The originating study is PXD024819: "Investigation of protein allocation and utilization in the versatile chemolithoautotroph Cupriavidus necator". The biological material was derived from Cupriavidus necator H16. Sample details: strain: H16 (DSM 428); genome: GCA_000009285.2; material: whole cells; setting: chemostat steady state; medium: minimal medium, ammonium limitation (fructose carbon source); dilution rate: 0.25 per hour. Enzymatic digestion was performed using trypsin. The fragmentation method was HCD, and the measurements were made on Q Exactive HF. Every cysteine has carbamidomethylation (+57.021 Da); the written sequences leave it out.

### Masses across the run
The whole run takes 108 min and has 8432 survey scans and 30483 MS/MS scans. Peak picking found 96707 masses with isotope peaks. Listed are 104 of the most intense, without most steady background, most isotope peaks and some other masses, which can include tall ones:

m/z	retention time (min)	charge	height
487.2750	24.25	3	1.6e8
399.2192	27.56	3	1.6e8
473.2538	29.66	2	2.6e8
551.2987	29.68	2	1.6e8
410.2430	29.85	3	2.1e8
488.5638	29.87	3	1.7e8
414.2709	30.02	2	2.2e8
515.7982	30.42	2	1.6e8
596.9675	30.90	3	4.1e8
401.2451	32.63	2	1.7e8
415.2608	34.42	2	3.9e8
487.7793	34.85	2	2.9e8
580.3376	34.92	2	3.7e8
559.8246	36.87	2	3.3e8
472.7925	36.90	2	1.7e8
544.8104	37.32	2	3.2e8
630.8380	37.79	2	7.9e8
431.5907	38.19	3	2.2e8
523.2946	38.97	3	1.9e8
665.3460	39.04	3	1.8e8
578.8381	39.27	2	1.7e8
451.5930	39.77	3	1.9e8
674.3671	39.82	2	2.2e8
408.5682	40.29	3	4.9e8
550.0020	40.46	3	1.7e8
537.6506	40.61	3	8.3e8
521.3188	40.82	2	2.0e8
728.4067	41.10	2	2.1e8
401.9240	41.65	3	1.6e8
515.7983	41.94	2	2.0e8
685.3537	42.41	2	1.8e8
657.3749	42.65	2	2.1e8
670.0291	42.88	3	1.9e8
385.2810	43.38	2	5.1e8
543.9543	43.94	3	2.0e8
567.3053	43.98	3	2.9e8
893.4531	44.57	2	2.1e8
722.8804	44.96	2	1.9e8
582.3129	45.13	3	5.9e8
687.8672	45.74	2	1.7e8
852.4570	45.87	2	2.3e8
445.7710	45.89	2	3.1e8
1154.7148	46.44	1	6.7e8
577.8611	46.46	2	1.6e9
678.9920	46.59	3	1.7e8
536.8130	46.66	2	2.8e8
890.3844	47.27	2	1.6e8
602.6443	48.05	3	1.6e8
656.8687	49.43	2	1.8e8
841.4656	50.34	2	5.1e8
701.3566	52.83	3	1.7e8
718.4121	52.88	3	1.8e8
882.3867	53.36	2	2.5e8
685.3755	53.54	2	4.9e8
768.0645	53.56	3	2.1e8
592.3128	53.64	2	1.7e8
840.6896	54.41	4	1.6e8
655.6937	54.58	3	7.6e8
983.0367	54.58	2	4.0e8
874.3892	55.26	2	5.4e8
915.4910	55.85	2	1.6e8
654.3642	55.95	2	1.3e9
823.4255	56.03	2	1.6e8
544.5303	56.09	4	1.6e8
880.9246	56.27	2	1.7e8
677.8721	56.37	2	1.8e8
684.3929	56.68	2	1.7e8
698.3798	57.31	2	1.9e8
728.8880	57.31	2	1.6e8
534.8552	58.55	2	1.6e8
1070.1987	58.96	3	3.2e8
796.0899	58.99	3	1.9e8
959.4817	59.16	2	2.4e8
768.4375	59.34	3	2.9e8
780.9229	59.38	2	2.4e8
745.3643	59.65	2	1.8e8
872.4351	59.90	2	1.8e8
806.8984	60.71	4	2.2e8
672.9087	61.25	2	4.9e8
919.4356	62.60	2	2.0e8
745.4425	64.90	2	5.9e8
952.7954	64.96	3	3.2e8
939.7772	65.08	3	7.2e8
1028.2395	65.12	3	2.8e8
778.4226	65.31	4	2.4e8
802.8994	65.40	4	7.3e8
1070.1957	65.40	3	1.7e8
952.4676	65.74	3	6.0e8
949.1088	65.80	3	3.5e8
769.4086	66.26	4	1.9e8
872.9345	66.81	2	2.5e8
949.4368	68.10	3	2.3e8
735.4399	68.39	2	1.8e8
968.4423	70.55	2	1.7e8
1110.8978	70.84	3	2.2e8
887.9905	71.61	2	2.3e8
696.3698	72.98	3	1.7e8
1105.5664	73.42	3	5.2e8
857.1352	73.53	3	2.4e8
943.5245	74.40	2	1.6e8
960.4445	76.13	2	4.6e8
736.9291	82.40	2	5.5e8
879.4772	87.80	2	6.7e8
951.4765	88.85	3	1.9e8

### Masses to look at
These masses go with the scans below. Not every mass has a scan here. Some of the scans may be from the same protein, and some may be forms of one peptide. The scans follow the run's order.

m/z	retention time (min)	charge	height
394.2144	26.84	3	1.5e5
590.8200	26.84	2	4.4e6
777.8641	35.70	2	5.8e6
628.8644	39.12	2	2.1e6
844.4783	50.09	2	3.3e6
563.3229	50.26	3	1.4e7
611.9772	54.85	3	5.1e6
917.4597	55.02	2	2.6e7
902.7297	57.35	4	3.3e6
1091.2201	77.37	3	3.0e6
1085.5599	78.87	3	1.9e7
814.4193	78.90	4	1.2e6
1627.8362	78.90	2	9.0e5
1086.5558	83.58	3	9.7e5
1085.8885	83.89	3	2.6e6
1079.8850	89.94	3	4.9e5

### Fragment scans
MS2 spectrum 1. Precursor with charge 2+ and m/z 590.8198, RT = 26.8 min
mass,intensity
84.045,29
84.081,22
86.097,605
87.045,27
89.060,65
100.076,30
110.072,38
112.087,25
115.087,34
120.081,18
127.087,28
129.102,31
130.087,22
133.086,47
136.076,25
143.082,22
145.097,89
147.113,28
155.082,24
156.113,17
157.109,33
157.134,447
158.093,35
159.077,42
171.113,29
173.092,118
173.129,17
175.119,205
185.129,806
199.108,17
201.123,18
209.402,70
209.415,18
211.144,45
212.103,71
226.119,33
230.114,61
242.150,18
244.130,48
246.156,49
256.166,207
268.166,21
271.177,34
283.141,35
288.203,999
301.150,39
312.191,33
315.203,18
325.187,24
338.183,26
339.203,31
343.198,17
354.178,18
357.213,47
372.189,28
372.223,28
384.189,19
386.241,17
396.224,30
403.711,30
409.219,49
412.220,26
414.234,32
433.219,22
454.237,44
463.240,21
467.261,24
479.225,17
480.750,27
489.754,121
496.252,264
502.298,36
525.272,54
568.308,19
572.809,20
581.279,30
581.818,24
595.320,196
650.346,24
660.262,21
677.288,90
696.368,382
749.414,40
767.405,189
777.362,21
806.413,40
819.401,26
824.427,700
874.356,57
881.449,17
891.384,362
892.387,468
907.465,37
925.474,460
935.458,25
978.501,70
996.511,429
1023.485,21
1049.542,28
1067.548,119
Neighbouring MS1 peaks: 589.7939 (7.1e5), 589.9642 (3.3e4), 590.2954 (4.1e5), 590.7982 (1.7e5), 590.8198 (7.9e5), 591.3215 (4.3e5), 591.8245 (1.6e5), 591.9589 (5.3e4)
Candidates:
1. LAATGATVSAYR [99%]
From: Glucose 1-dehydrogenase (H16_A3164, Q0K6Y2)
Labelled peaks: 175.119 is y1 +R, 338.183 is y2 +Y, 409.219 is y3 +A, 496.252 is y4 +S, 595.320 is y5 +V, 696.368 is y6 +T, 767.405 is y7 +A, 824.427 is y8 +G, 925.474 is y9 +T, 463.240 is y9++, 996.511 is y10 +A, 1067.548 is y11 +A, 185.129 is b2 +LA, 256.166 is b3 +A, 357.213 is b4 +T, 414.234 is b5 +G, 157.109 is y1-H2O, 158.093 is y1-NH3, 479.225 is y4-NH3, 806.413 is y8-H2O, 403.711 is y8-H2O++, 907.465 is y9-H2O, 454.237 is y9-H2O++, 978.501 is y10-H2O, 489.754 is y10-H2O++, 1049.542 is y11-H2O, 525.272 is y11-H2O++, 339.203 is b4-H2O, 396.224 is b5-H2O, 467.261 is b6-H2O, 568.308 is b7-H2O, 157.134 is a2, 386.241 is a5, 581.818 is parent-H2O++, 115.087 is internal AA-CO, 143.082 is internal AA, 145.097 is internal AT-CO, 155.082 is internal AT-H2O, 159.077 is internal TG, 173.092 is internal AT, 173.129 is internal TV-CO, 201.123 is internal TV, 212.103 is internal ATG-H2O, 226.119 is internal AAT-H2O, 230.114 is internal ATG, 244.130 is internal AAT, 301.150 is internal AATG, 86.097 is immonium L/I, 112.087 is immonium R-NH3, 136.076 is immonium Y
Probably mixed in: RFEEDVDIR, 2+, precursor 589.79. Ions: 288.203 is y2, 433.219 is b3, 502.298 is y4, 677.288 is b5, 891.384 is b7

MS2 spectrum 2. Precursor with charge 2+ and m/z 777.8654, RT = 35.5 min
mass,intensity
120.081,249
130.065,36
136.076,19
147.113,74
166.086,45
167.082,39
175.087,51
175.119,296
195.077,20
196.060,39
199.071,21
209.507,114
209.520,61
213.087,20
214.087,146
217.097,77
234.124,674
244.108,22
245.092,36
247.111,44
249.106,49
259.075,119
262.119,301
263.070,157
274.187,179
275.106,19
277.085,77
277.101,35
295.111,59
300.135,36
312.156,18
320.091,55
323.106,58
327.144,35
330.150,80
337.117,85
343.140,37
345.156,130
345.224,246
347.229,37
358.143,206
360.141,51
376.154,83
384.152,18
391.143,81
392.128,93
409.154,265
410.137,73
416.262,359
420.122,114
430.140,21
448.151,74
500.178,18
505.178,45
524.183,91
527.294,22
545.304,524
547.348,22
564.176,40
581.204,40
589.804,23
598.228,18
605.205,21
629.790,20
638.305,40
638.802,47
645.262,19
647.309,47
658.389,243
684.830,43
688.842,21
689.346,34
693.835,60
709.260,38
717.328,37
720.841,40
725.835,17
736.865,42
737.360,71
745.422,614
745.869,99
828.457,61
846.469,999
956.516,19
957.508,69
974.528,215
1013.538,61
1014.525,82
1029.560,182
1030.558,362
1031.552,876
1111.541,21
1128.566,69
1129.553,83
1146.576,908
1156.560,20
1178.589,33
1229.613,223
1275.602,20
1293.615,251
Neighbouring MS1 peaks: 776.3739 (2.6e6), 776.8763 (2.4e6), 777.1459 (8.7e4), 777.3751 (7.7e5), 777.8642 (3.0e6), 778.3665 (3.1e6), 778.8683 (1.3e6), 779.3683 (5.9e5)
Candidates:
1. NFM[Oxidation]DGQTSIEAAVR [99%]
From: 3-methyl-2-oxobutanoate hydroxymethyltransferase (panB, Q0K762)
Labelled peaks: 175.119 is y1 +R, 274.187 is y2 +V, 345.224 is y3 +A, 416.262 is y4 +A, 545.304 is y5 +E, 658.389 is y6 +I, 745.422 is y7 +S, 846.469 is y8 +T, 974.528 is y9 +Q, 1031.552 is y10 +G, 1146.576 is y11 +D, 1293.615 is y12 +M[Oxidation], 647.309 is y12++, 720.841 is y13++ +F, 262.119 is b2 +NF, 409.154 is b3 +M[Oxidation], 524.183 is b4 +D, 581.204 is b5 +G, 709.260 is b6 +Q, 527.294 is y5-H2O, 828.457 is y8-H2O, 956.516 is y9-H2O, 957.508 is y9-NH3, 1013.538 is y10-H2O, 1014.525 is y10-NH3, 1128.566 is y11-H2O, 1129.553 is y11-NH3, 1229.613 is y12-CH4SO, 1275.602 is y12-H2O, 638.305 is y12-H2O++, 638.802 is y12-NH3++, 688.842 is y13-CH4SO++, 244.108 is b2-H2O, 245.092 is b2-NH3, 345.156 is b3-CH4SO, 391.143 is b3-H2O, 392.128 is b3-NH3, 564.176 is b5-NH3, 645.262 is b6-CH4SO, 234.124 is a2, 745.869 is parent-CH4SO++, 263.070 is internal M[Oxidation]D, 295.111 is internal FM[Oxidation], 320.091 is internal M[Oxidation]DG, 410.137 is internal FM[Oxidation]D, 448.151 is internal M[Oxidation]DGQ, 120.081 is immonium F, 689.346 is y13-CH4SO++ iso1
Probably mixed in: EM[Oxidation]VM[Oxidation]PGDNVSITVK, 2+, precursor 776.37. Ions: 147.113 is y1, 277.085 is b2, 347.229 is y3, 376.154 is b3, 547.348 is y5, 1029.560 is y10

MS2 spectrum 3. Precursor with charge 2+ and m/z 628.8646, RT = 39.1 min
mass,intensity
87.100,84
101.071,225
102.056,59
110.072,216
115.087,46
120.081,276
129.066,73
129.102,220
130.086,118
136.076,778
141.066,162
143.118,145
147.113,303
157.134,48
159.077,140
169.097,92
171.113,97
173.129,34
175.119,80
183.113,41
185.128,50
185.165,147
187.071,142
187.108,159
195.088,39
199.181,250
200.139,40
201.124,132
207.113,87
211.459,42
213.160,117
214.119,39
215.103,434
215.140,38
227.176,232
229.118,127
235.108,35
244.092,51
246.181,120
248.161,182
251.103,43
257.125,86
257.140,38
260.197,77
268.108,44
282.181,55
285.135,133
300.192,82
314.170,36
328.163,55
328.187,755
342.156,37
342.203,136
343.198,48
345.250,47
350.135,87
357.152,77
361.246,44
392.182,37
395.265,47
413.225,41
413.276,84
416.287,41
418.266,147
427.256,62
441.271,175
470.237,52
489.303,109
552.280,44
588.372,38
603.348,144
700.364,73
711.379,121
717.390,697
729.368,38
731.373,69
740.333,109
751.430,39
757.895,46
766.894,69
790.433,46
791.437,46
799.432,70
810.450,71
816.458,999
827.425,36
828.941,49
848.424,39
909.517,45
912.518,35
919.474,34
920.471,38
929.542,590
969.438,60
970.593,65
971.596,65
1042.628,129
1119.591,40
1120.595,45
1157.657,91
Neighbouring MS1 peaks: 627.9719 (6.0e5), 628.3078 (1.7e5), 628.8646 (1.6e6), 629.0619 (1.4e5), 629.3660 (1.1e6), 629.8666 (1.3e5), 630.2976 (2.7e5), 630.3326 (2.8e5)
Candidates:
1. VDILVNNAGITK [99%]
From: Glucose 1-dehydrogenase (H16_A3164, Q0K6Y2)
Labelled peaks: 147.113 is y1 +K, 248.161 is y2 +T, 361.246 is y3 +I, 418.266 is y4 +G, 489.303 is y5 +A, 603.348 is y6 +N, 717.390 is y7 +N, 816.458 is y8 +V, 929.542 is y9 +L, 1042.628 is y10 +I, 1157.657 is y11 +D, 215.103 is b2 +VD, 328.187 is b3 +I, 441.271 is b4 +L, 129.102 is y1-H2O, 130.086 is y1-NH3, 700.364 is y7-NH3, 799.432 is y8-NH3, 912.518 is y9-NH3, 187.108 is a2, 300.192 is a3, 413.276 is a4, 101.071 is internal AG-CO, 129.066 is internal AG, 143.118 is internal GI-CO, 171.113 is internal GI, 185.165 is internal LV-CO, 199.181 is internal IL-CO, 201.124 is internal DI-CO, 213.160 is internal LV, 214.119 is internal VN, 215.140 is internal IT, 227.176 is internal IL, 229.118 is internal DI, 328.163 is internal VNN, 342.203 is internal DIL, 343.198 is internal AGIT, 357.152 is internal NNAG

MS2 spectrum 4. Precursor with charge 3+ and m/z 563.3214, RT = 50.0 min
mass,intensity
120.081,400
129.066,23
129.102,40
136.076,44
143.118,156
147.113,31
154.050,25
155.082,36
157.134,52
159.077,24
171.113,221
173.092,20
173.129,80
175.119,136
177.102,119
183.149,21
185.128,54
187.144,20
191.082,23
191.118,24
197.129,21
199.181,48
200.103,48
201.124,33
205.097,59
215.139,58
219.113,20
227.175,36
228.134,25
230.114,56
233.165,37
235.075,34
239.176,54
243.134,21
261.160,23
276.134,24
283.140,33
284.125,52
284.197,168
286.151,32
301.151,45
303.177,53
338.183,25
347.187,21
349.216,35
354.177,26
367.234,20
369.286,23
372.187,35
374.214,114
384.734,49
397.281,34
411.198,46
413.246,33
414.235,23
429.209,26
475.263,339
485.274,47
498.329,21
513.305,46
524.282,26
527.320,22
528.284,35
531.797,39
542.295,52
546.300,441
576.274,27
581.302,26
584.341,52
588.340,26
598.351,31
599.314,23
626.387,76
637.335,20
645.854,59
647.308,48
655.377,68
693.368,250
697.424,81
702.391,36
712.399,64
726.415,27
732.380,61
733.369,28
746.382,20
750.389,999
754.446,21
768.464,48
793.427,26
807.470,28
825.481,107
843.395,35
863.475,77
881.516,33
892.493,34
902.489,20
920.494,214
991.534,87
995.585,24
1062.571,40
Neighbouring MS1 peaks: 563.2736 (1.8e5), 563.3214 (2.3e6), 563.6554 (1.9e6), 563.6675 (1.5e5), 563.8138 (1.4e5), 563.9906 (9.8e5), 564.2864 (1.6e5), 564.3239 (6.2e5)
Candidates:
1. VAIITGAAAGIGFATAQR [99%]
From: Glucose 1-dehydrogenase (H16_A3164, Q0K6Y2)
Labelled peaks: 175.119 is y1 +R, 303.177 is y2 +Q, 374.214 is y3 +A, 475.263 is y4 +T, 546.300 is y5 +A, 693.368 is y6 +F, 347.187 is y6++, 750.389 is y7 +G, 863.475 is y8 +I, 920.494 is y9 +G, 991.534 is y10 +A, 1062.571 is y11 +A, 171.113 is b2 +VA, 284.197 is b3 +I, 397.281 is b4 +I, 498.329 is b5 +T, 626.387 is b7 +GA, 697.424 is b8 +A, 768.464 is b9 +A, 825.481 is b10 +G, 995.585 is b12 +IG, 286.151 is y2-NH3, 528.284 is y5-H2O, 338.183 is y6-H2O++, 732.380 is y7-H2O, 733.369 is y7-NH3, 902.489 is y9-H2O, 637.335 is y14-H2O++, 807.470 is b10-H2O, 143.118 is a2, 369.286 is a4, 129.066 is internal GA, 155.082 is internal AT-H2O, 157.134 is internal AI-CO, 159.077 is internal TG, 173.092 is internal AT, 177.102 is internal GF-CO, 185.128 is internal AI, 187.144 is internal IT-CO, 191.118 is internal FA-CO, 197.129 is internal IT-H2O, 199.181 is internal II-CO, 200.103 is internal AQ, 205.097 is internal GF, 215.139 is internal IT, 219.113 is internal FA, 227.175 is internal II, 228.134 is internal GIG, 230.114 is internal TGA, 276.134 is internal GFA, 283.140 is internal TAQ-H2O, 301.151 is internal TAQ, 372.187 is internal ATAQ, 120.081 is immonium F

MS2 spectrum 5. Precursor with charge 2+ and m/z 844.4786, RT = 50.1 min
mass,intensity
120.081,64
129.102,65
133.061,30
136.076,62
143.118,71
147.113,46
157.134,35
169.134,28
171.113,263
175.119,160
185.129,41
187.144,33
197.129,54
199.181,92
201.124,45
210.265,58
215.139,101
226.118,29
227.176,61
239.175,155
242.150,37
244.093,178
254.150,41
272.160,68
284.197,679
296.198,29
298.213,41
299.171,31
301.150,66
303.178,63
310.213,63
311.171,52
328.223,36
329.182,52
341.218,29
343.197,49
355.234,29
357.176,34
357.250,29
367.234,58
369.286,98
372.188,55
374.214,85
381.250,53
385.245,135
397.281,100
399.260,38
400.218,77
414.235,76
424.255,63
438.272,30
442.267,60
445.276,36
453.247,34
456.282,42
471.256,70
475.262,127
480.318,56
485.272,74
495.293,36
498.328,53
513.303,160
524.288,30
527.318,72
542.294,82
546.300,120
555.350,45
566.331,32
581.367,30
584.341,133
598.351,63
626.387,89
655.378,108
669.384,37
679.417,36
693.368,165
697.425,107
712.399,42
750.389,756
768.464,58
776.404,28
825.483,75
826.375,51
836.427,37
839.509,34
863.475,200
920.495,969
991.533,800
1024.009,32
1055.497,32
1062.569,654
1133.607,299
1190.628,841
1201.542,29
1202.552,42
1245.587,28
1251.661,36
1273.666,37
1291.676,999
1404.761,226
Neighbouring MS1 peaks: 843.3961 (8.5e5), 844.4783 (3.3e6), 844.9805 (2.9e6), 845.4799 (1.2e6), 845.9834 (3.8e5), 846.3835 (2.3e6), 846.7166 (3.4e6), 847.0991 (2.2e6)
Same neutral mass as scan 4, in a different charge state and at about the same time. Recurring here: that scan's y4, y5, y6, y7, y8, y9, y10 and y11.
Candidates:
1. VAIITGAAAGIGFATAQR [99%]
From: Glucose 1-dehydrogenase (H16_A3164, Q0K6Y2)
Labelled peaks: 175.119 is y1 +R, 303.178 is y2 +Q, 374.214 is y3 +A, 475.262 is y4 +T, 546.300 is y5 +A, 693.368 is y6 +F, 750.389 is y7 +G, 863.475 is y8 +I, 920.495 is y9 +G, 991.533 is y10 +A, 1062.569 is y11 +A, 1133.607 is y12 +A, 1190.628 is y13 +G, 1291.676 is y14 +T, 1404.761 is y15 +I, 171.113 is b2 +VA, 284.197 is b3 +I, 397.281 is b4 +I, 498.328 is b5 +T, 555.350 is b6 +G, 626.387 is b7 +A, 697.425 is b8 +A, 768.464 is b9 +A, 825.483 is b10 +G, 1273.666 is y14-H2O, 480.318 is b5-H2O, 679.417 is b8-H2O, 143.118 is a2, 369.286 is a4, 157.134 is internal AI-CO, 185.129 is internal AI, 187.144 is internal IT-CO, 197.129 is internal IT-H2O, 199.181 is internal II-CO, 215.139 is internal IT, 227.176 is internal II, 242.150 is internal AGI, 254.150 is internal ITG-H2O, 272.160 is internal ITG, 298.213 is internal AII, 299.171 is internal AGIG, 301.150 is internal TAQ, 310.213 is internal IIT-H2O, 328.223 is internal IIT, 343.197 is internal ITGA, 372.188 is internal ATAQ, 385.245 is internal IITG, 399.260 is internal AIIT, 120.081 is immonium F

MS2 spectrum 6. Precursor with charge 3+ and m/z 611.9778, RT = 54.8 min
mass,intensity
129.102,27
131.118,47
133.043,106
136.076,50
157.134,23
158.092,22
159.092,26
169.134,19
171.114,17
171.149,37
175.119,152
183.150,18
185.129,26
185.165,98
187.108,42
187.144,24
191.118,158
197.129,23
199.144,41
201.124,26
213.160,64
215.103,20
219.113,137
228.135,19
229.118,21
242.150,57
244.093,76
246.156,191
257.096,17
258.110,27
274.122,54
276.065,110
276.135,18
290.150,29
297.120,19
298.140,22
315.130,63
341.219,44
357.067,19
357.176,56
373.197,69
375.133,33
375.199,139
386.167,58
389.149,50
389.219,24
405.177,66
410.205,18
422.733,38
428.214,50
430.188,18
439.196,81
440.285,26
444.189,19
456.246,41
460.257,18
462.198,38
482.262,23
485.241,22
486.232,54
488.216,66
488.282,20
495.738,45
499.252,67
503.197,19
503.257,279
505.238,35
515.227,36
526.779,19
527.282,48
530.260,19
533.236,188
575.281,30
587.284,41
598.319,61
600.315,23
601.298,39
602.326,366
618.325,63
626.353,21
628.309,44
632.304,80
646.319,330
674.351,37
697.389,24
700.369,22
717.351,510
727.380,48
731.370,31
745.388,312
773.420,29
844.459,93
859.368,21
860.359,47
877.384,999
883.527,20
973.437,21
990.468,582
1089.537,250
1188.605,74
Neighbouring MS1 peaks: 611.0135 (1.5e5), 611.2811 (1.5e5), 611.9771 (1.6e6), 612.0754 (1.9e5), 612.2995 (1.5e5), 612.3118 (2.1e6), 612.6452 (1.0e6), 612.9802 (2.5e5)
Candidates:
1. FAADGAIVVLCDVQEAR [99%]
From: Glucose 1-dehydrogenase (H16_A3164, Q0K6Y2)
Labelled peaks: 175.119 is y1 +R, 246.156 is y2 +A, 375.199 is y3 +E, 503.257 is y4 +Q, 602.326 is y5 +V, 717.351 is y6 +D, 877.384 is y7 +C, 439.196 is y7++, 990.468 is y8 +L, 495.738 is y8++, 1089.537 is y9 +V, 1188.605 is y10 +V, 219.113 is b2 +FA, 290.150 is b3 +A, 405.177 is b4 +D, 462.198 is b5 +G, 533.236 is b6 +A, 646.319 is b7 +I, 745.388 is b8 +V, 844.459 is b9 +V, 158.092 is y1-NH3, 486.232 is y4-NH3, 859.368 is y7-H2O, 860.359 is y7-NH3, 430.188 is y7-H2O++, 973.437 is y8-NH3, 444.189 is b5-H2O, 515.227 is b6-H2O, 628.309 is b7-H2O, 727.380 is b8-H2O, 191.118 is a2, 505.238 is a6, 618.325 is a7, 157.134 is internal AI-CO, 171.149 is internal VV-CO, 185.129 is internal AI, 185.165 is internal IV-CO, 187.108 is internal DV-CO, 199.144 is internal VV, 213.160 is internal IV, 215.103 is internal DV, 228.135 is internal VQ, 242.150 is internal GAI, 244.093 is internal ADG, 258.110 is internal QE, 274.122 is internal LC, 276.065 is internal CD, 315.130 is internal AADG, 341.219 is internal GAIV, 357.176 is internal VQE, 375.133 is internal CDV, 389.149 is internal LCD, 428.214 is internal VQEA, 488.216 is internal VLCD, 133.043 is immonium C(cam)

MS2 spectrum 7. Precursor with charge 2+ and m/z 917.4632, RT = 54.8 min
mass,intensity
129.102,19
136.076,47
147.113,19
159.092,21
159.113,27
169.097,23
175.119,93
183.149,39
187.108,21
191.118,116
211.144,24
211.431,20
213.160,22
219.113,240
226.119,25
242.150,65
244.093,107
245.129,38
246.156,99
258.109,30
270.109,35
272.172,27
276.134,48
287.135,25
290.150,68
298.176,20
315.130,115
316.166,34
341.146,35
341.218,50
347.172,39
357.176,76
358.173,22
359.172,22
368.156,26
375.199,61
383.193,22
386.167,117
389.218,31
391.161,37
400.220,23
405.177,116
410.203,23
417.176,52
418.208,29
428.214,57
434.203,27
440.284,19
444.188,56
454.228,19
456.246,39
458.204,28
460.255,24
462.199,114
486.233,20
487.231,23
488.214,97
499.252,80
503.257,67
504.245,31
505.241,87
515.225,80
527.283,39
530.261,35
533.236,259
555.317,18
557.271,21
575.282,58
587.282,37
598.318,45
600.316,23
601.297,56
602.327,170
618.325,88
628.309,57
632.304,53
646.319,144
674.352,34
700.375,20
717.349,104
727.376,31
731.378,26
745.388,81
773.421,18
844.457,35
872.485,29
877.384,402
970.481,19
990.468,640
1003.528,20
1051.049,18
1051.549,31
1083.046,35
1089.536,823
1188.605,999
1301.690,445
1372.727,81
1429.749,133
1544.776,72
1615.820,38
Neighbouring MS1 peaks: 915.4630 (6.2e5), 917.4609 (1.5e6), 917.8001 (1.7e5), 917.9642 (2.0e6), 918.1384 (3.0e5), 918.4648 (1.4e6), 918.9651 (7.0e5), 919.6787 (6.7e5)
Same neutral mass as scan 6, at another charge and at about the same time. Shared peaks include that scan's y3, y4, y5, y6, y7, y8, y9 and y10.
Candidates:
1. FAADGAIVVLCDVQEAR [99%]
From: Glucose 1-dehydrogenase (H16_A3164, Q0K6Y2)
Labelled peaks: 175.119 is y1 +R, 246.156 is y2 +A, 375.199 is y3 +E, 503.257 is y4 +Q, 602.327 is y5 +V, 717.349 is y6 +D, 877.384 is y7 +C, 990.468 is y8 +L, 1089.536 is y9 +V, 1188.605 is y10 +V, 1301.690 is y11 +I, 1372.727 is y12 +A, 1429.749 is y13 +G, 1544.776 is y14 +D, 1615.820 is y15 +A, 219.113 is b2 +FA, 290.150 is b3 +A, 405.177 is b4 +D, 462.199 is b5 +G, 533.236 is b6 +A, 646.319 is b7 +I, 745.388 is b8 +V, 844.457 is b9 +V, 358.173 is y3-NH3, 486.233 is y4-NH3, 444.188 is b5-H2O, 515.225 is b6-H2O, 628.309 is b7-H2O, 727.376 is b8-H2O, 191.118 is a2, 434.203 is a5, 505.241 is a6, 618.325 is a7, 213.160 is internal IV, 242.150 is internal GAI, 244.093 is internal ADG, 258.109 is internal QE, 315.130 is internal AADG, 341.218 is internal GAIV, 357.176 is internal VQE, 428.214 is internal VQEA, 488.214 is internal VLCD

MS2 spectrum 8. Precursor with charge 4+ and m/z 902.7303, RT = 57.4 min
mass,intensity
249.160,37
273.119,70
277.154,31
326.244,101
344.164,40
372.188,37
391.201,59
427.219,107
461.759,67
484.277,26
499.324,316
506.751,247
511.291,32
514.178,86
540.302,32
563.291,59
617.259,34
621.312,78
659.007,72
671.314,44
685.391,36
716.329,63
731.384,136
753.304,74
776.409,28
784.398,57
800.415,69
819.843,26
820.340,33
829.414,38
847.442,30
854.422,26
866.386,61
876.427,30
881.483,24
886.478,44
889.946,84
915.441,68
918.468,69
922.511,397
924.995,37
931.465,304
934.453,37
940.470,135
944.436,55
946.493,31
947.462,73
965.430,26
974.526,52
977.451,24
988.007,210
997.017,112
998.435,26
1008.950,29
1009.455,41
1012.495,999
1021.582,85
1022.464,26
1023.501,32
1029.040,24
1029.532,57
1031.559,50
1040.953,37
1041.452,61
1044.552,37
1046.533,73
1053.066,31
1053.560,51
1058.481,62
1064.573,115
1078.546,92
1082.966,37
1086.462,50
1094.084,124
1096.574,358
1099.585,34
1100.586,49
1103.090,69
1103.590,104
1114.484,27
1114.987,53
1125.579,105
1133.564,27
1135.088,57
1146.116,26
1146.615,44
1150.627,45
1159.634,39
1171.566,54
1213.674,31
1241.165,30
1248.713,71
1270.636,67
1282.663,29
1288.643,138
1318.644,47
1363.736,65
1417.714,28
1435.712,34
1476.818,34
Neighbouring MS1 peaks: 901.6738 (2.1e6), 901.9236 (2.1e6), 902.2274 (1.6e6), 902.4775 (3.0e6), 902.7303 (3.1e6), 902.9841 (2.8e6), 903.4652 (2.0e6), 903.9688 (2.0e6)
Candidates:
1. VILPITDPYVVHHGALGSYATIYLPDDADPAAIK selected as M+2 [90%]
From: Phosphonoacetate hydrolase (phnA, Q0JZU4)
Labelled peaks: 499.324 is y5, 685.391 is y7 +AD, 800.415 is y8 +D, 915.441 is y9 +D, 1012.495 is y10 +P, 506.751 is y10++, 1125.579 is y11 +L, 563.291 is y11++, 1288.643 is y12 +Y, 326.244 is b3 +VIL, 1103.090 is b21++, 1159.634 is b22++ +I, 1241.165 is b23++ +Y, 1270.636 is y12-H2O, 1094.084 is b21-H2O++, 1150.627 is b22-H2O++, 427.219 is internal PITD, 514.178 is internal PDDAD, 1103.590 is b21++ iso1

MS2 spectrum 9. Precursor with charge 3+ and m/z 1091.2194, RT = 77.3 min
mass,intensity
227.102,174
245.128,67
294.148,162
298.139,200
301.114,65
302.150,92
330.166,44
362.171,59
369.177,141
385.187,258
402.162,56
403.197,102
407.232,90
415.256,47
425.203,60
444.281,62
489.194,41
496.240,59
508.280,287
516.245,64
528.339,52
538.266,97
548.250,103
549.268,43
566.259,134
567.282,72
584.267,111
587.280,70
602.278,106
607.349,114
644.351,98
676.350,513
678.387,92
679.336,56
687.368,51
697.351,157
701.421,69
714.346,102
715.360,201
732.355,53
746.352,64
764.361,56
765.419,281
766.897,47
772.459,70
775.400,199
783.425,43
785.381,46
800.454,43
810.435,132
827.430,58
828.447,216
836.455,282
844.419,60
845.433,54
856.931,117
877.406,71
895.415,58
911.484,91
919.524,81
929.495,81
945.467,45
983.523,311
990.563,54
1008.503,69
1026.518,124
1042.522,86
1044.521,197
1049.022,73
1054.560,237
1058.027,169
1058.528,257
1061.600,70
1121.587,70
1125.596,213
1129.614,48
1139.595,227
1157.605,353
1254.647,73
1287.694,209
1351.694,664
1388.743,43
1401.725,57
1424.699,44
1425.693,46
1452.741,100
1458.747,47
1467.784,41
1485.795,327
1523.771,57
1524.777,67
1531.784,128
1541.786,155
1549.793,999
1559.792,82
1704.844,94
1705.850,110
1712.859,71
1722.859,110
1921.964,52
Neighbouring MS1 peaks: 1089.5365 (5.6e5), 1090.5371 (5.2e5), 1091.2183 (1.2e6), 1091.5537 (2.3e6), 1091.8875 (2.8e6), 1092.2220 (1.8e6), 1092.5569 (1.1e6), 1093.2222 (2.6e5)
Candidates:
1. GN[Deamidated]QTSLLLTDLPFGTYPTPEAAFASAVTLM[Oxidation]K [90%]
From: 3-methyl-2-oxobutanoate hydroxymethyltransferase (panB, Q0K762)
Labelled peaks: 294.148 is y2 +M[Oxidation]K, 407.232 is y3 +L, 508.280 is y4 +T, 607.349 is y5 +V, 678.387 is y6 +A, 765.419 is y7 +S, 836.455 is y8 +A, 983.523 is y9 +F, 1054.560 is y10 +A, 1125.596 is y11 +A, 1351.694 is y13 +PE, 676.350 is y13++, 1452.741 is y14 +T, 1549.793 is y15 +P, 775.400 is y15++, 1712.859 is y16 +Y, 856.931 is y16++, 1058.027 is y20++, 301.114 is b3 +GN[Deamidated]Q, 402.162 is b4 +T, 489.194 is b5 +S, 602.278 is b6 +L, 715.360 is b7 +L, 828.447 is b8 +L, 929.495 is b9 +T, 1044.521 is b10 +D, 1157.605 is b11 +L, 1254.647 is b12 +P, 1401.725 is b13 +F, 1458.747 is b14 +G, 1559.792 is b15 +T, 1722.859 is b16 +Y, 444.281 is y4-CH4SO, 701.421 is y7-CH4SO, 772.459 is y8-CH4SO, 919.524 is y9-CH4SO, 990.563 is y10-CH4SO, 1061.600 is y11-CH4SO, 1287.694 is y13-CH4SO, 644.351 is y13-CH4SO++, 1388.743 is y14-CH4SO, 1485.795 is y15-CH4SO, 1531.784 is y15-H2O, 1049.022 is y20-H2O++, 584.267 is b6-H2O, 697.351 is b7-H2O, 810.435 is b8-H2O, 911.484 is b9-H2O, 1026.518 is b10-H2O, 1139.595 is b11-H2O, 1541.786 is b15-H2O, 1704.844 is b16-H2O, 687.368 is a7, 800.454 is a8, 1129.614 is a11, 227.102 is internal PE, 245.128 is internal PF, 298.139 is internal PEA, 302.150 is internal PFG, 330.166 is internal LTD, 362.171 is internal TYP, 369.177 is internal PEAA, 403.197 is internal PFGT, 415.256 is internal TSLL, 425.203 is internal PTPE, 496.240 is internal PTPEA, 516.245 is internal PEAAF, 566.259 is internal PFGTY, 587.280 is internal PEAAFA, 1058.528 is y20++ iso1, 1705.850 is b16-H2O iso1

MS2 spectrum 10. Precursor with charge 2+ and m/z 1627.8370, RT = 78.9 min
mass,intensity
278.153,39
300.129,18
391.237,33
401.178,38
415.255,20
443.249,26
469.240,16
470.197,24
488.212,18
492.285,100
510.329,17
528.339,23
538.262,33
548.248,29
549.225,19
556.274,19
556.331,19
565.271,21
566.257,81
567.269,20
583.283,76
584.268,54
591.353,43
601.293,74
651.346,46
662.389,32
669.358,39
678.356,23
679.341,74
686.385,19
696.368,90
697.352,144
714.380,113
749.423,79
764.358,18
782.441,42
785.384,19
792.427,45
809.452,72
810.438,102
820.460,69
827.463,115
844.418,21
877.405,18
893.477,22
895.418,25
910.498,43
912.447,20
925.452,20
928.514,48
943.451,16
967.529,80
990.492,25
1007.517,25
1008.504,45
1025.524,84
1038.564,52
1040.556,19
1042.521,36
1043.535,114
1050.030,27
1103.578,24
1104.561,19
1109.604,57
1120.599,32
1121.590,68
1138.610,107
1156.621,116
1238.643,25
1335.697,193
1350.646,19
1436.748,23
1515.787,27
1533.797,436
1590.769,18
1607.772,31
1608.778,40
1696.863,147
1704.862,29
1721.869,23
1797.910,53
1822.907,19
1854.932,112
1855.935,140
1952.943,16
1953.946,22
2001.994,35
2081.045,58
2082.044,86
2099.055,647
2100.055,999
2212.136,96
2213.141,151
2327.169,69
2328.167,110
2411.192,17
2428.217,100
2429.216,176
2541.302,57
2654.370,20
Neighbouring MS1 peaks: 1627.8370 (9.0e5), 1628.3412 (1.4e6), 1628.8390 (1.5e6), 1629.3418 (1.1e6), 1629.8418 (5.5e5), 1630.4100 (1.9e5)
Candidates:
1. GNQTSLLLTDLPFGTYPTPEAAFASAVTLMK [99%]
From: 3-methyl-2-oxobutanoate hydroxymethyltransferase (panB, Q0K762)
Labelled peaks: 278.153 is y2 +MK, 391.237 is y3 +L, 492.285 is y4 +T, 591.353 is y5 +V, 662.389 is y6 +A, 749.423 is y7 +S, 820.460 is y8 +A, 967.529 is y9 +F, 1038.564 is y10 +A, 1109.604 is y11 +A, 1238.643 is y12 +E, 1335.697 is y13 +P, 1436.748 is y14 +T, 1533.797 is y15 +P, 1696.863 is y16 +Y, 1797.910 is y17 +T, 1854.932 is y18 +G, 2001.994 is y19 +F, 2099.055 is y20 +P, 1050.030 is y20++, 2212.136 is y21 +L, 2327.169 is y22 +D, 2428.217 is y23 +T, 2541.302 is y24 +L, 2654.370 is y25 +L, 300.129 is b3 +GNQ, 401.178 is b4 +T, 488.212 is b5 +S, 601.293 is b6 +L, 714.380 is b7 +L, 827.463 is b8 +L, 928.514 is b9 +T, 1043.535 is b10 +D, 1156.621 is b11 +L, 1721.869 is b16, 1515.787 is y15-H2O, 2081.045 is y20-H2O, 2082.044 is y20-NH3, 2411.192 is y23-NH3, 470.197 is b5-H2O, 583.283 is b6-H2O, 584.268 is b6-NH3, 696.368 is b7-H2O, 697.352 is b7-NH3, 809.452 is b8-H2O, 810.438 is b8-NH3, 910.498 is b9-H2O, 1025.524 is b10-H2O, 1138.610 is b11-H2O, 1704.862 is b16-NH3, 686.385 is a7, 415.255 is internal TSLL, 443.249 is internal LLTD, 566.257 is internal PFGTY, 1855.935 is y18 iso1, 2100.055 is y20 iso1, 2213.141 is y21 iso1, 2328.167 is y22 iso1, 2429.216 is y23 iso1

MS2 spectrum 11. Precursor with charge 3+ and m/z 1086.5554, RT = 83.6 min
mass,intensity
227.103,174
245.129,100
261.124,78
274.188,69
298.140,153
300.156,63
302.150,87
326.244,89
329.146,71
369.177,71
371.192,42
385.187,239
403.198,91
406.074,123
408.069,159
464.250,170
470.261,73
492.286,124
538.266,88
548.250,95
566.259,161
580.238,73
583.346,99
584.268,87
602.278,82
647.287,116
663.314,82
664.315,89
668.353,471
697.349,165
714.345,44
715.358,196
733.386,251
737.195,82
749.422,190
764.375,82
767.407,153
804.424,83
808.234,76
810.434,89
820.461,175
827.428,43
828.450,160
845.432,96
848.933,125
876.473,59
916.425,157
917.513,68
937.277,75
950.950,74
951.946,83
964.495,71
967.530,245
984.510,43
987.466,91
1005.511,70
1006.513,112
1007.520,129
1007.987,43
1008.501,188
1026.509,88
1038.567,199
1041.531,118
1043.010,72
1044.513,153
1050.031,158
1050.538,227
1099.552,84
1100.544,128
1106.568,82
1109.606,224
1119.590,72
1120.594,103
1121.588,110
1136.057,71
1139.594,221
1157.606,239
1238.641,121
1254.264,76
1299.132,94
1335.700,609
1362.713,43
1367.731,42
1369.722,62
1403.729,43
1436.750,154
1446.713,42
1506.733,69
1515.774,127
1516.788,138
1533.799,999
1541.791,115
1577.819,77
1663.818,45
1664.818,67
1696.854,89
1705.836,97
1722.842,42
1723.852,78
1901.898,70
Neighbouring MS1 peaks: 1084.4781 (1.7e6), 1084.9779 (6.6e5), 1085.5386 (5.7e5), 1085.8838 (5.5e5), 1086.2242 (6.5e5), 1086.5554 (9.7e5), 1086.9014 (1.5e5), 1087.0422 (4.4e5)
Candidates:
1. GN[Deamidated]QTSLLLTDLPFGTYPTPEAAFASAVTLMK selected as M+2 [75%]
2. GNQ[Deamidated]TSLLLTDLPFGTYPTPEAAFASAVTLMK selected as M+2 [15%]
From: 3-methyl-2-oxobutanoate hydroxymethyltransferase (panB, Q0K762)
Labelled peaks for the leading candidate: 492.286 is y4, 749.422 is y7 +SAV, 820.461 is y8 +A, 967.530 is y9 +F, 1038.567 is y10 +A, 1109.606 is y11 +A, 1238.641 is y12 +E, 1335.700 is y13 +P, 668.353 is y13++, 1436.750 is y14 +T, 1533.799 is y15 +P, 767.407 is y15++, 1696.854 is y16 +Y, 848.933 is y16++, 1050.031 is y20++, 1106.568 is y21++ +L, 602.278 is b6, 715.358 is b7 +L, 828.450 is b8 +L, 1044.513 is b10 +TD, 1157.606 is b11 +L, 1722.842 is b16, 261.124 is y2-NH3, 1515.774 is y15-H2O, 1516.788 is y15-NH3, 584.268 is b6-H2O, 697.349 is b7-H2O, 810.434 is b8-H2O, 1026.509 is b10-H2O, 1139.594 is b11-H2O, 1541.791 is b15-H2O, 1705.836 is b16-NH3, 227.103 is internal PE, 245.129 is internal PF, 298.140 is internal PEA, 302.150 is internal PFG, 369.177 is internal PEAA, 403.198 is internal PFGT, 566.259 is internal PFGTY, 663.314 is internal PFGTYP, 664.315 is internal PFGTYP iso1, 1050.538 is y20++ iso1, 1723.852 is b16 iso1

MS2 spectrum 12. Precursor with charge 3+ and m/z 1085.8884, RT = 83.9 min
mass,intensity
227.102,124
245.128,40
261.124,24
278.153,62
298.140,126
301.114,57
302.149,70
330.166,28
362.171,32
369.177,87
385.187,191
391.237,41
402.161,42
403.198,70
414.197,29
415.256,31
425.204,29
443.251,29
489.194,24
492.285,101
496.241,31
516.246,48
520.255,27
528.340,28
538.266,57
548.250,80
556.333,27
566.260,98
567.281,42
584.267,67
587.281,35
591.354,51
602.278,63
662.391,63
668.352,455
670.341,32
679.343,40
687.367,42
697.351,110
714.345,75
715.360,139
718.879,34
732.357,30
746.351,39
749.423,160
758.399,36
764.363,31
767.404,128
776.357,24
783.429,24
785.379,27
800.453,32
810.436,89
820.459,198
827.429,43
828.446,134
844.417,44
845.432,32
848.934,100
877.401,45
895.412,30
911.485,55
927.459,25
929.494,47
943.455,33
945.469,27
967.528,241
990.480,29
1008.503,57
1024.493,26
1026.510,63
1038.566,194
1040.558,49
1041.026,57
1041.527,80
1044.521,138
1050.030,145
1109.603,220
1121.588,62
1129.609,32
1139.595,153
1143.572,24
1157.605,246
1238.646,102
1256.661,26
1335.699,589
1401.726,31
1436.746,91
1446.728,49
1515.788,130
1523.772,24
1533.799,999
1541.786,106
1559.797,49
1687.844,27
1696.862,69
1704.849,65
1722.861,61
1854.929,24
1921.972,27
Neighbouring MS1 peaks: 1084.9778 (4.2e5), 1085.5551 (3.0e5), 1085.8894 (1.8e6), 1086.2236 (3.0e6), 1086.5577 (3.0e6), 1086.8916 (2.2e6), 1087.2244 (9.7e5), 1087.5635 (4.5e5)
Relative to scan 10, this peptide measures about 0.98 Da heavier. Shared peaks include scan 10's y11, y12, y13, y14, y15, y16, y18 and y20++. Shifted by that mass: that scan's b3 to 301.114, b4 to 402.161, b5 to 489.194, b6 to 602.278, b7 to 715.360.
Candidates:
1. GN[Deamidated]QTSLLLTDLPFGTYPTPEAAFASAVTLMK [90%]
From: 3-methyl-2-oxobutanoate hydroxymethyltransferase (panB, Q0K762)
Labelled peaks: 278.153 is y2 +MK, 391.237 is y3 +L, 492.285 is y4 +T, 591.354 is y5 +V, 662.391 is y6 +A, 749.423 is y7 +S, 820.459 is y8 +A, 967.528 is y9 +F, 1038.566 is y10 +A, 1109.603 is y11 +A, 1238.646 is y12 +E, 1335.699 is y13 +P, 668.352 is y13++, 1436.746 is y14 +T, 718.879 is y14++, 1533.799 is y15 +P, 767.404 is y15++, 1696.862 is y16 +Y, 848.934 is y16++, 1854.929 is y18 +GT, 1050.030 is y20++ +PF, 301.114 is b3 +GN[Deamidated]Q, 402.161 is b4 +T, 489.194 is b5 +S, 602.278 is b6 +L, 715.360 is b7 +L, 828.446 is b8 +L, 929.494 is b9 +T, 1044.521 is b10 +D, 1157.605 is b11 +L, 1401.726 is b13 +PF, 1559.797 is b15 +GT, 1722.861 is b16 +Y, 261.124 is y2-NH3, 1515.788 is y15-H2O, 758.399 is y15-H2O++, 1041.026 is y20-H2O++, 584.267 is b6-H2O, 697.351 is b7-H2O, 810.436 is b8-H2O, 911.485 is b9-H2O, 1026.510 is b10-H2O, 1139.595 is b11-H2O, 1541.786 is b15-H2O, 1704.849 is b16-H2O, 687.367 is a7, 800.453 is a8, 1129.609 is a11, 227.102 is internal PE, 245.128 is internal PF, 298.140 is internal PEA, 302.149 is internal PFG, 330.166 is internal LTD, 362.171 is internal TYP, 369.177 is internal PEAA, 403.198 is internal PFGT, 415.256 is internal TSLL, 425.204 is internal PTPE, 443.251 is internal LLTD, 496.241 is internal PTPEA, 516.246 is internal PEAAF, 566.260 is internal PFGTY, 567.281 is internal PTPEAA, 587.281 is internal PEAAFA, 1041.527 is y20-H2O++ iso1

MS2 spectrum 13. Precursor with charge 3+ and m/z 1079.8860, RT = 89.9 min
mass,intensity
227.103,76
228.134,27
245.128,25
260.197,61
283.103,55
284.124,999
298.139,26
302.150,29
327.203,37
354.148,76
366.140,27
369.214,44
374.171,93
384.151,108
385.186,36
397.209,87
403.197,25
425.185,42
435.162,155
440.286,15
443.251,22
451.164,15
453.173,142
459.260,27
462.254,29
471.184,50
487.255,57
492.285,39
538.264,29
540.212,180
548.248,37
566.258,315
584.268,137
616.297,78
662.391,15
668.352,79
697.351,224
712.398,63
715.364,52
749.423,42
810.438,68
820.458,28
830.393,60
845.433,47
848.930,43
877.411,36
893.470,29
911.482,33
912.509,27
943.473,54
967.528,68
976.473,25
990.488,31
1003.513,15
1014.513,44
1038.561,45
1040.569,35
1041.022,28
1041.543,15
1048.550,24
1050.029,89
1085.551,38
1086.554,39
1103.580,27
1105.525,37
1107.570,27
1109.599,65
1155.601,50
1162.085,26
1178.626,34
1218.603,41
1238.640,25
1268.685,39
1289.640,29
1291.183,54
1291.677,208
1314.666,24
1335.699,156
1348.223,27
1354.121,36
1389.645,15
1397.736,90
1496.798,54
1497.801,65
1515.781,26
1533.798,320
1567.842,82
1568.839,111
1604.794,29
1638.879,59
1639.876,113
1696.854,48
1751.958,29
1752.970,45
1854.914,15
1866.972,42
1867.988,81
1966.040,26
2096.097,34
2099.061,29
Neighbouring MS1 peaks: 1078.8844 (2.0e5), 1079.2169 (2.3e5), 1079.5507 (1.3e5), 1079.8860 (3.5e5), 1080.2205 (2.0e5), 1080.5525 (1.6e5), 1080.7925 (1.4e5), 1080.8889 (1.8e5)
Candidates:
1. GN[Ammonia-loss]QTSLLLTDLPFGTYPTPEAAFASAVTLMK [35%]
2. GNQ[Ammonia-loss]TSLLLTDLPFGTYPTPEAAFASAVTLMK [35%]
From: 3-methyl-2-oxobutanoate hydroxymethyltransferase (panB, Q0K762), if the peptide is right
Labelled peaks for the leading candidate: 492.285 is y4, 662.391 is y6 +AV, 749.423 is y7 +S, 820.458 is y8 +A, 967.528 is y9 +F, 1038.561 is y10 +A, 1109.599 is y11 +A, 1238.640 is y12 +E, 1335.699 is y13 +P, 668.352 is y13++, 1533.798 is y15 +PT, 1696.854 is y16 +Y, 848.930 is y16++, 1854.914 is y18 +GT, 2099.061 is y20 +PF, 1050.029 is y20++, 283.103 is b3 +GN[Ammonia-loss]Q, 384.151 is b4 +T, 471.184 is b5 +S, 584.268 is b6 +L, 697.351 is b7 +L, 810.438 is b8 +L, 911.482 is b9 +T, 1515.781 is y15-H2O, 1041.022 is y20-H2O++, 366.140 is b4-H2O, 453.173 is b5-H2O, 566.258 is b6-H2O, 893.470 is b9-H2O, 298.139 is internal PEA, 302.150 is internal PFG, 403.197 is internal PFGT, 443.251 is internal LLTD

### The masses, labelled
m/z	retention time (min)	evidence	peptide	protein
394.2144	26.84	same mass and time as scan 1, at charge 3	LAATGATVSAYR	Glucose 1-dehydrogenase (Q0K6Y2)
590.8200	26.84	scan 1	LAATGATVSAYR	Glucose 1-dehydrogenase (Q0K6Y2)
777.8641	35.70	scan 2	NFM[Oxidation]DGQTSIEAAVR	panB
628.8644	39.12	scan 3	VDILVNNAGITK	Glucose 1-dehydrogenase (Q0K6Y2)
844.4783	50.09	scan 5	VAIITGAAAGIGFATAQR	Glucose 1-dehydrogenase (Q0K6Y2)
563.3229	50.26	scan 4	VAIITGAAAGIGFATAQR	Glucose 1-dehydrogenase (Q0K6Y2)
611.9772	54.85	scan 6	FAADGAIVVLCDVQEAR	Glucose 1-dehydrogenase (Q0K6Y2)
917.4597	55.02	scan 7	FAADGAIVVLCDVQEAR	Glucose 1-dehydrogenase (Q0K6Y2)
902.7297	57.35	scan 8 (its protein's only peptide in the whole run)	VILPITDPYVVHHGALGSYATIYLPDDADPAAIK selected as M+2	phnA (rests on one peptide)
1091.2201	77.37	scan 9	GN[Deamidated]QTSLLLTDLPFGTYPTPEAAFASAVTLM[Oxidation]K	panB
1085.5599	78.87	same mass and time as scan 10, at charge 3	GNQTSLLLTDLPFGTYPTPEAAFASAVTLMK	panB
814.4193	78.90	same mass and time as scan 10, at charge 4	GNQTSLLLTDLPFGTYPTPEAAFASAVTLMK	panB
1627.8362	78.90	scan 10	GNQTSLLLTDLPFGTYPTPEAAFASAVTLMK	panB
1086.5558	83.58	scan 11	GN[Deamidated]QTSLLLTDLPFGTYPTPEAAFASAVTLMK selected as M+2 (uncertain)	panB
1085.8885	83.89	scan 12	GN[Deamidated]QTSLLLTDLPFGTYPTPEAAFASAVTLMK	panB
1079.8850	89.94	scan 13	GN[Ammonia-loss]QTSLLLTDLPFGTYPTPEAAFASAVTLMK (only a guess)	panB, if the peptide is right

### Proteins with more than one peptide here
- Scans 1, 3, 4, 5, 6 and 7: 4 peptides of Glucose 1-dehydrogenase (H16_A3164, Q0K6Y2). These scans cover residues 7-41, 49-60 and 83-94 of its 246 residues.
- Scans 2, 9, 10, 11 and 12: 2 peptides of 3-methyl-2-oxobutanoate hydroxymethyltransferase (panB, Q0K762). These scans cover residues 83-113 and 240-253 of its 273 residues. Scan 13 may belong here too.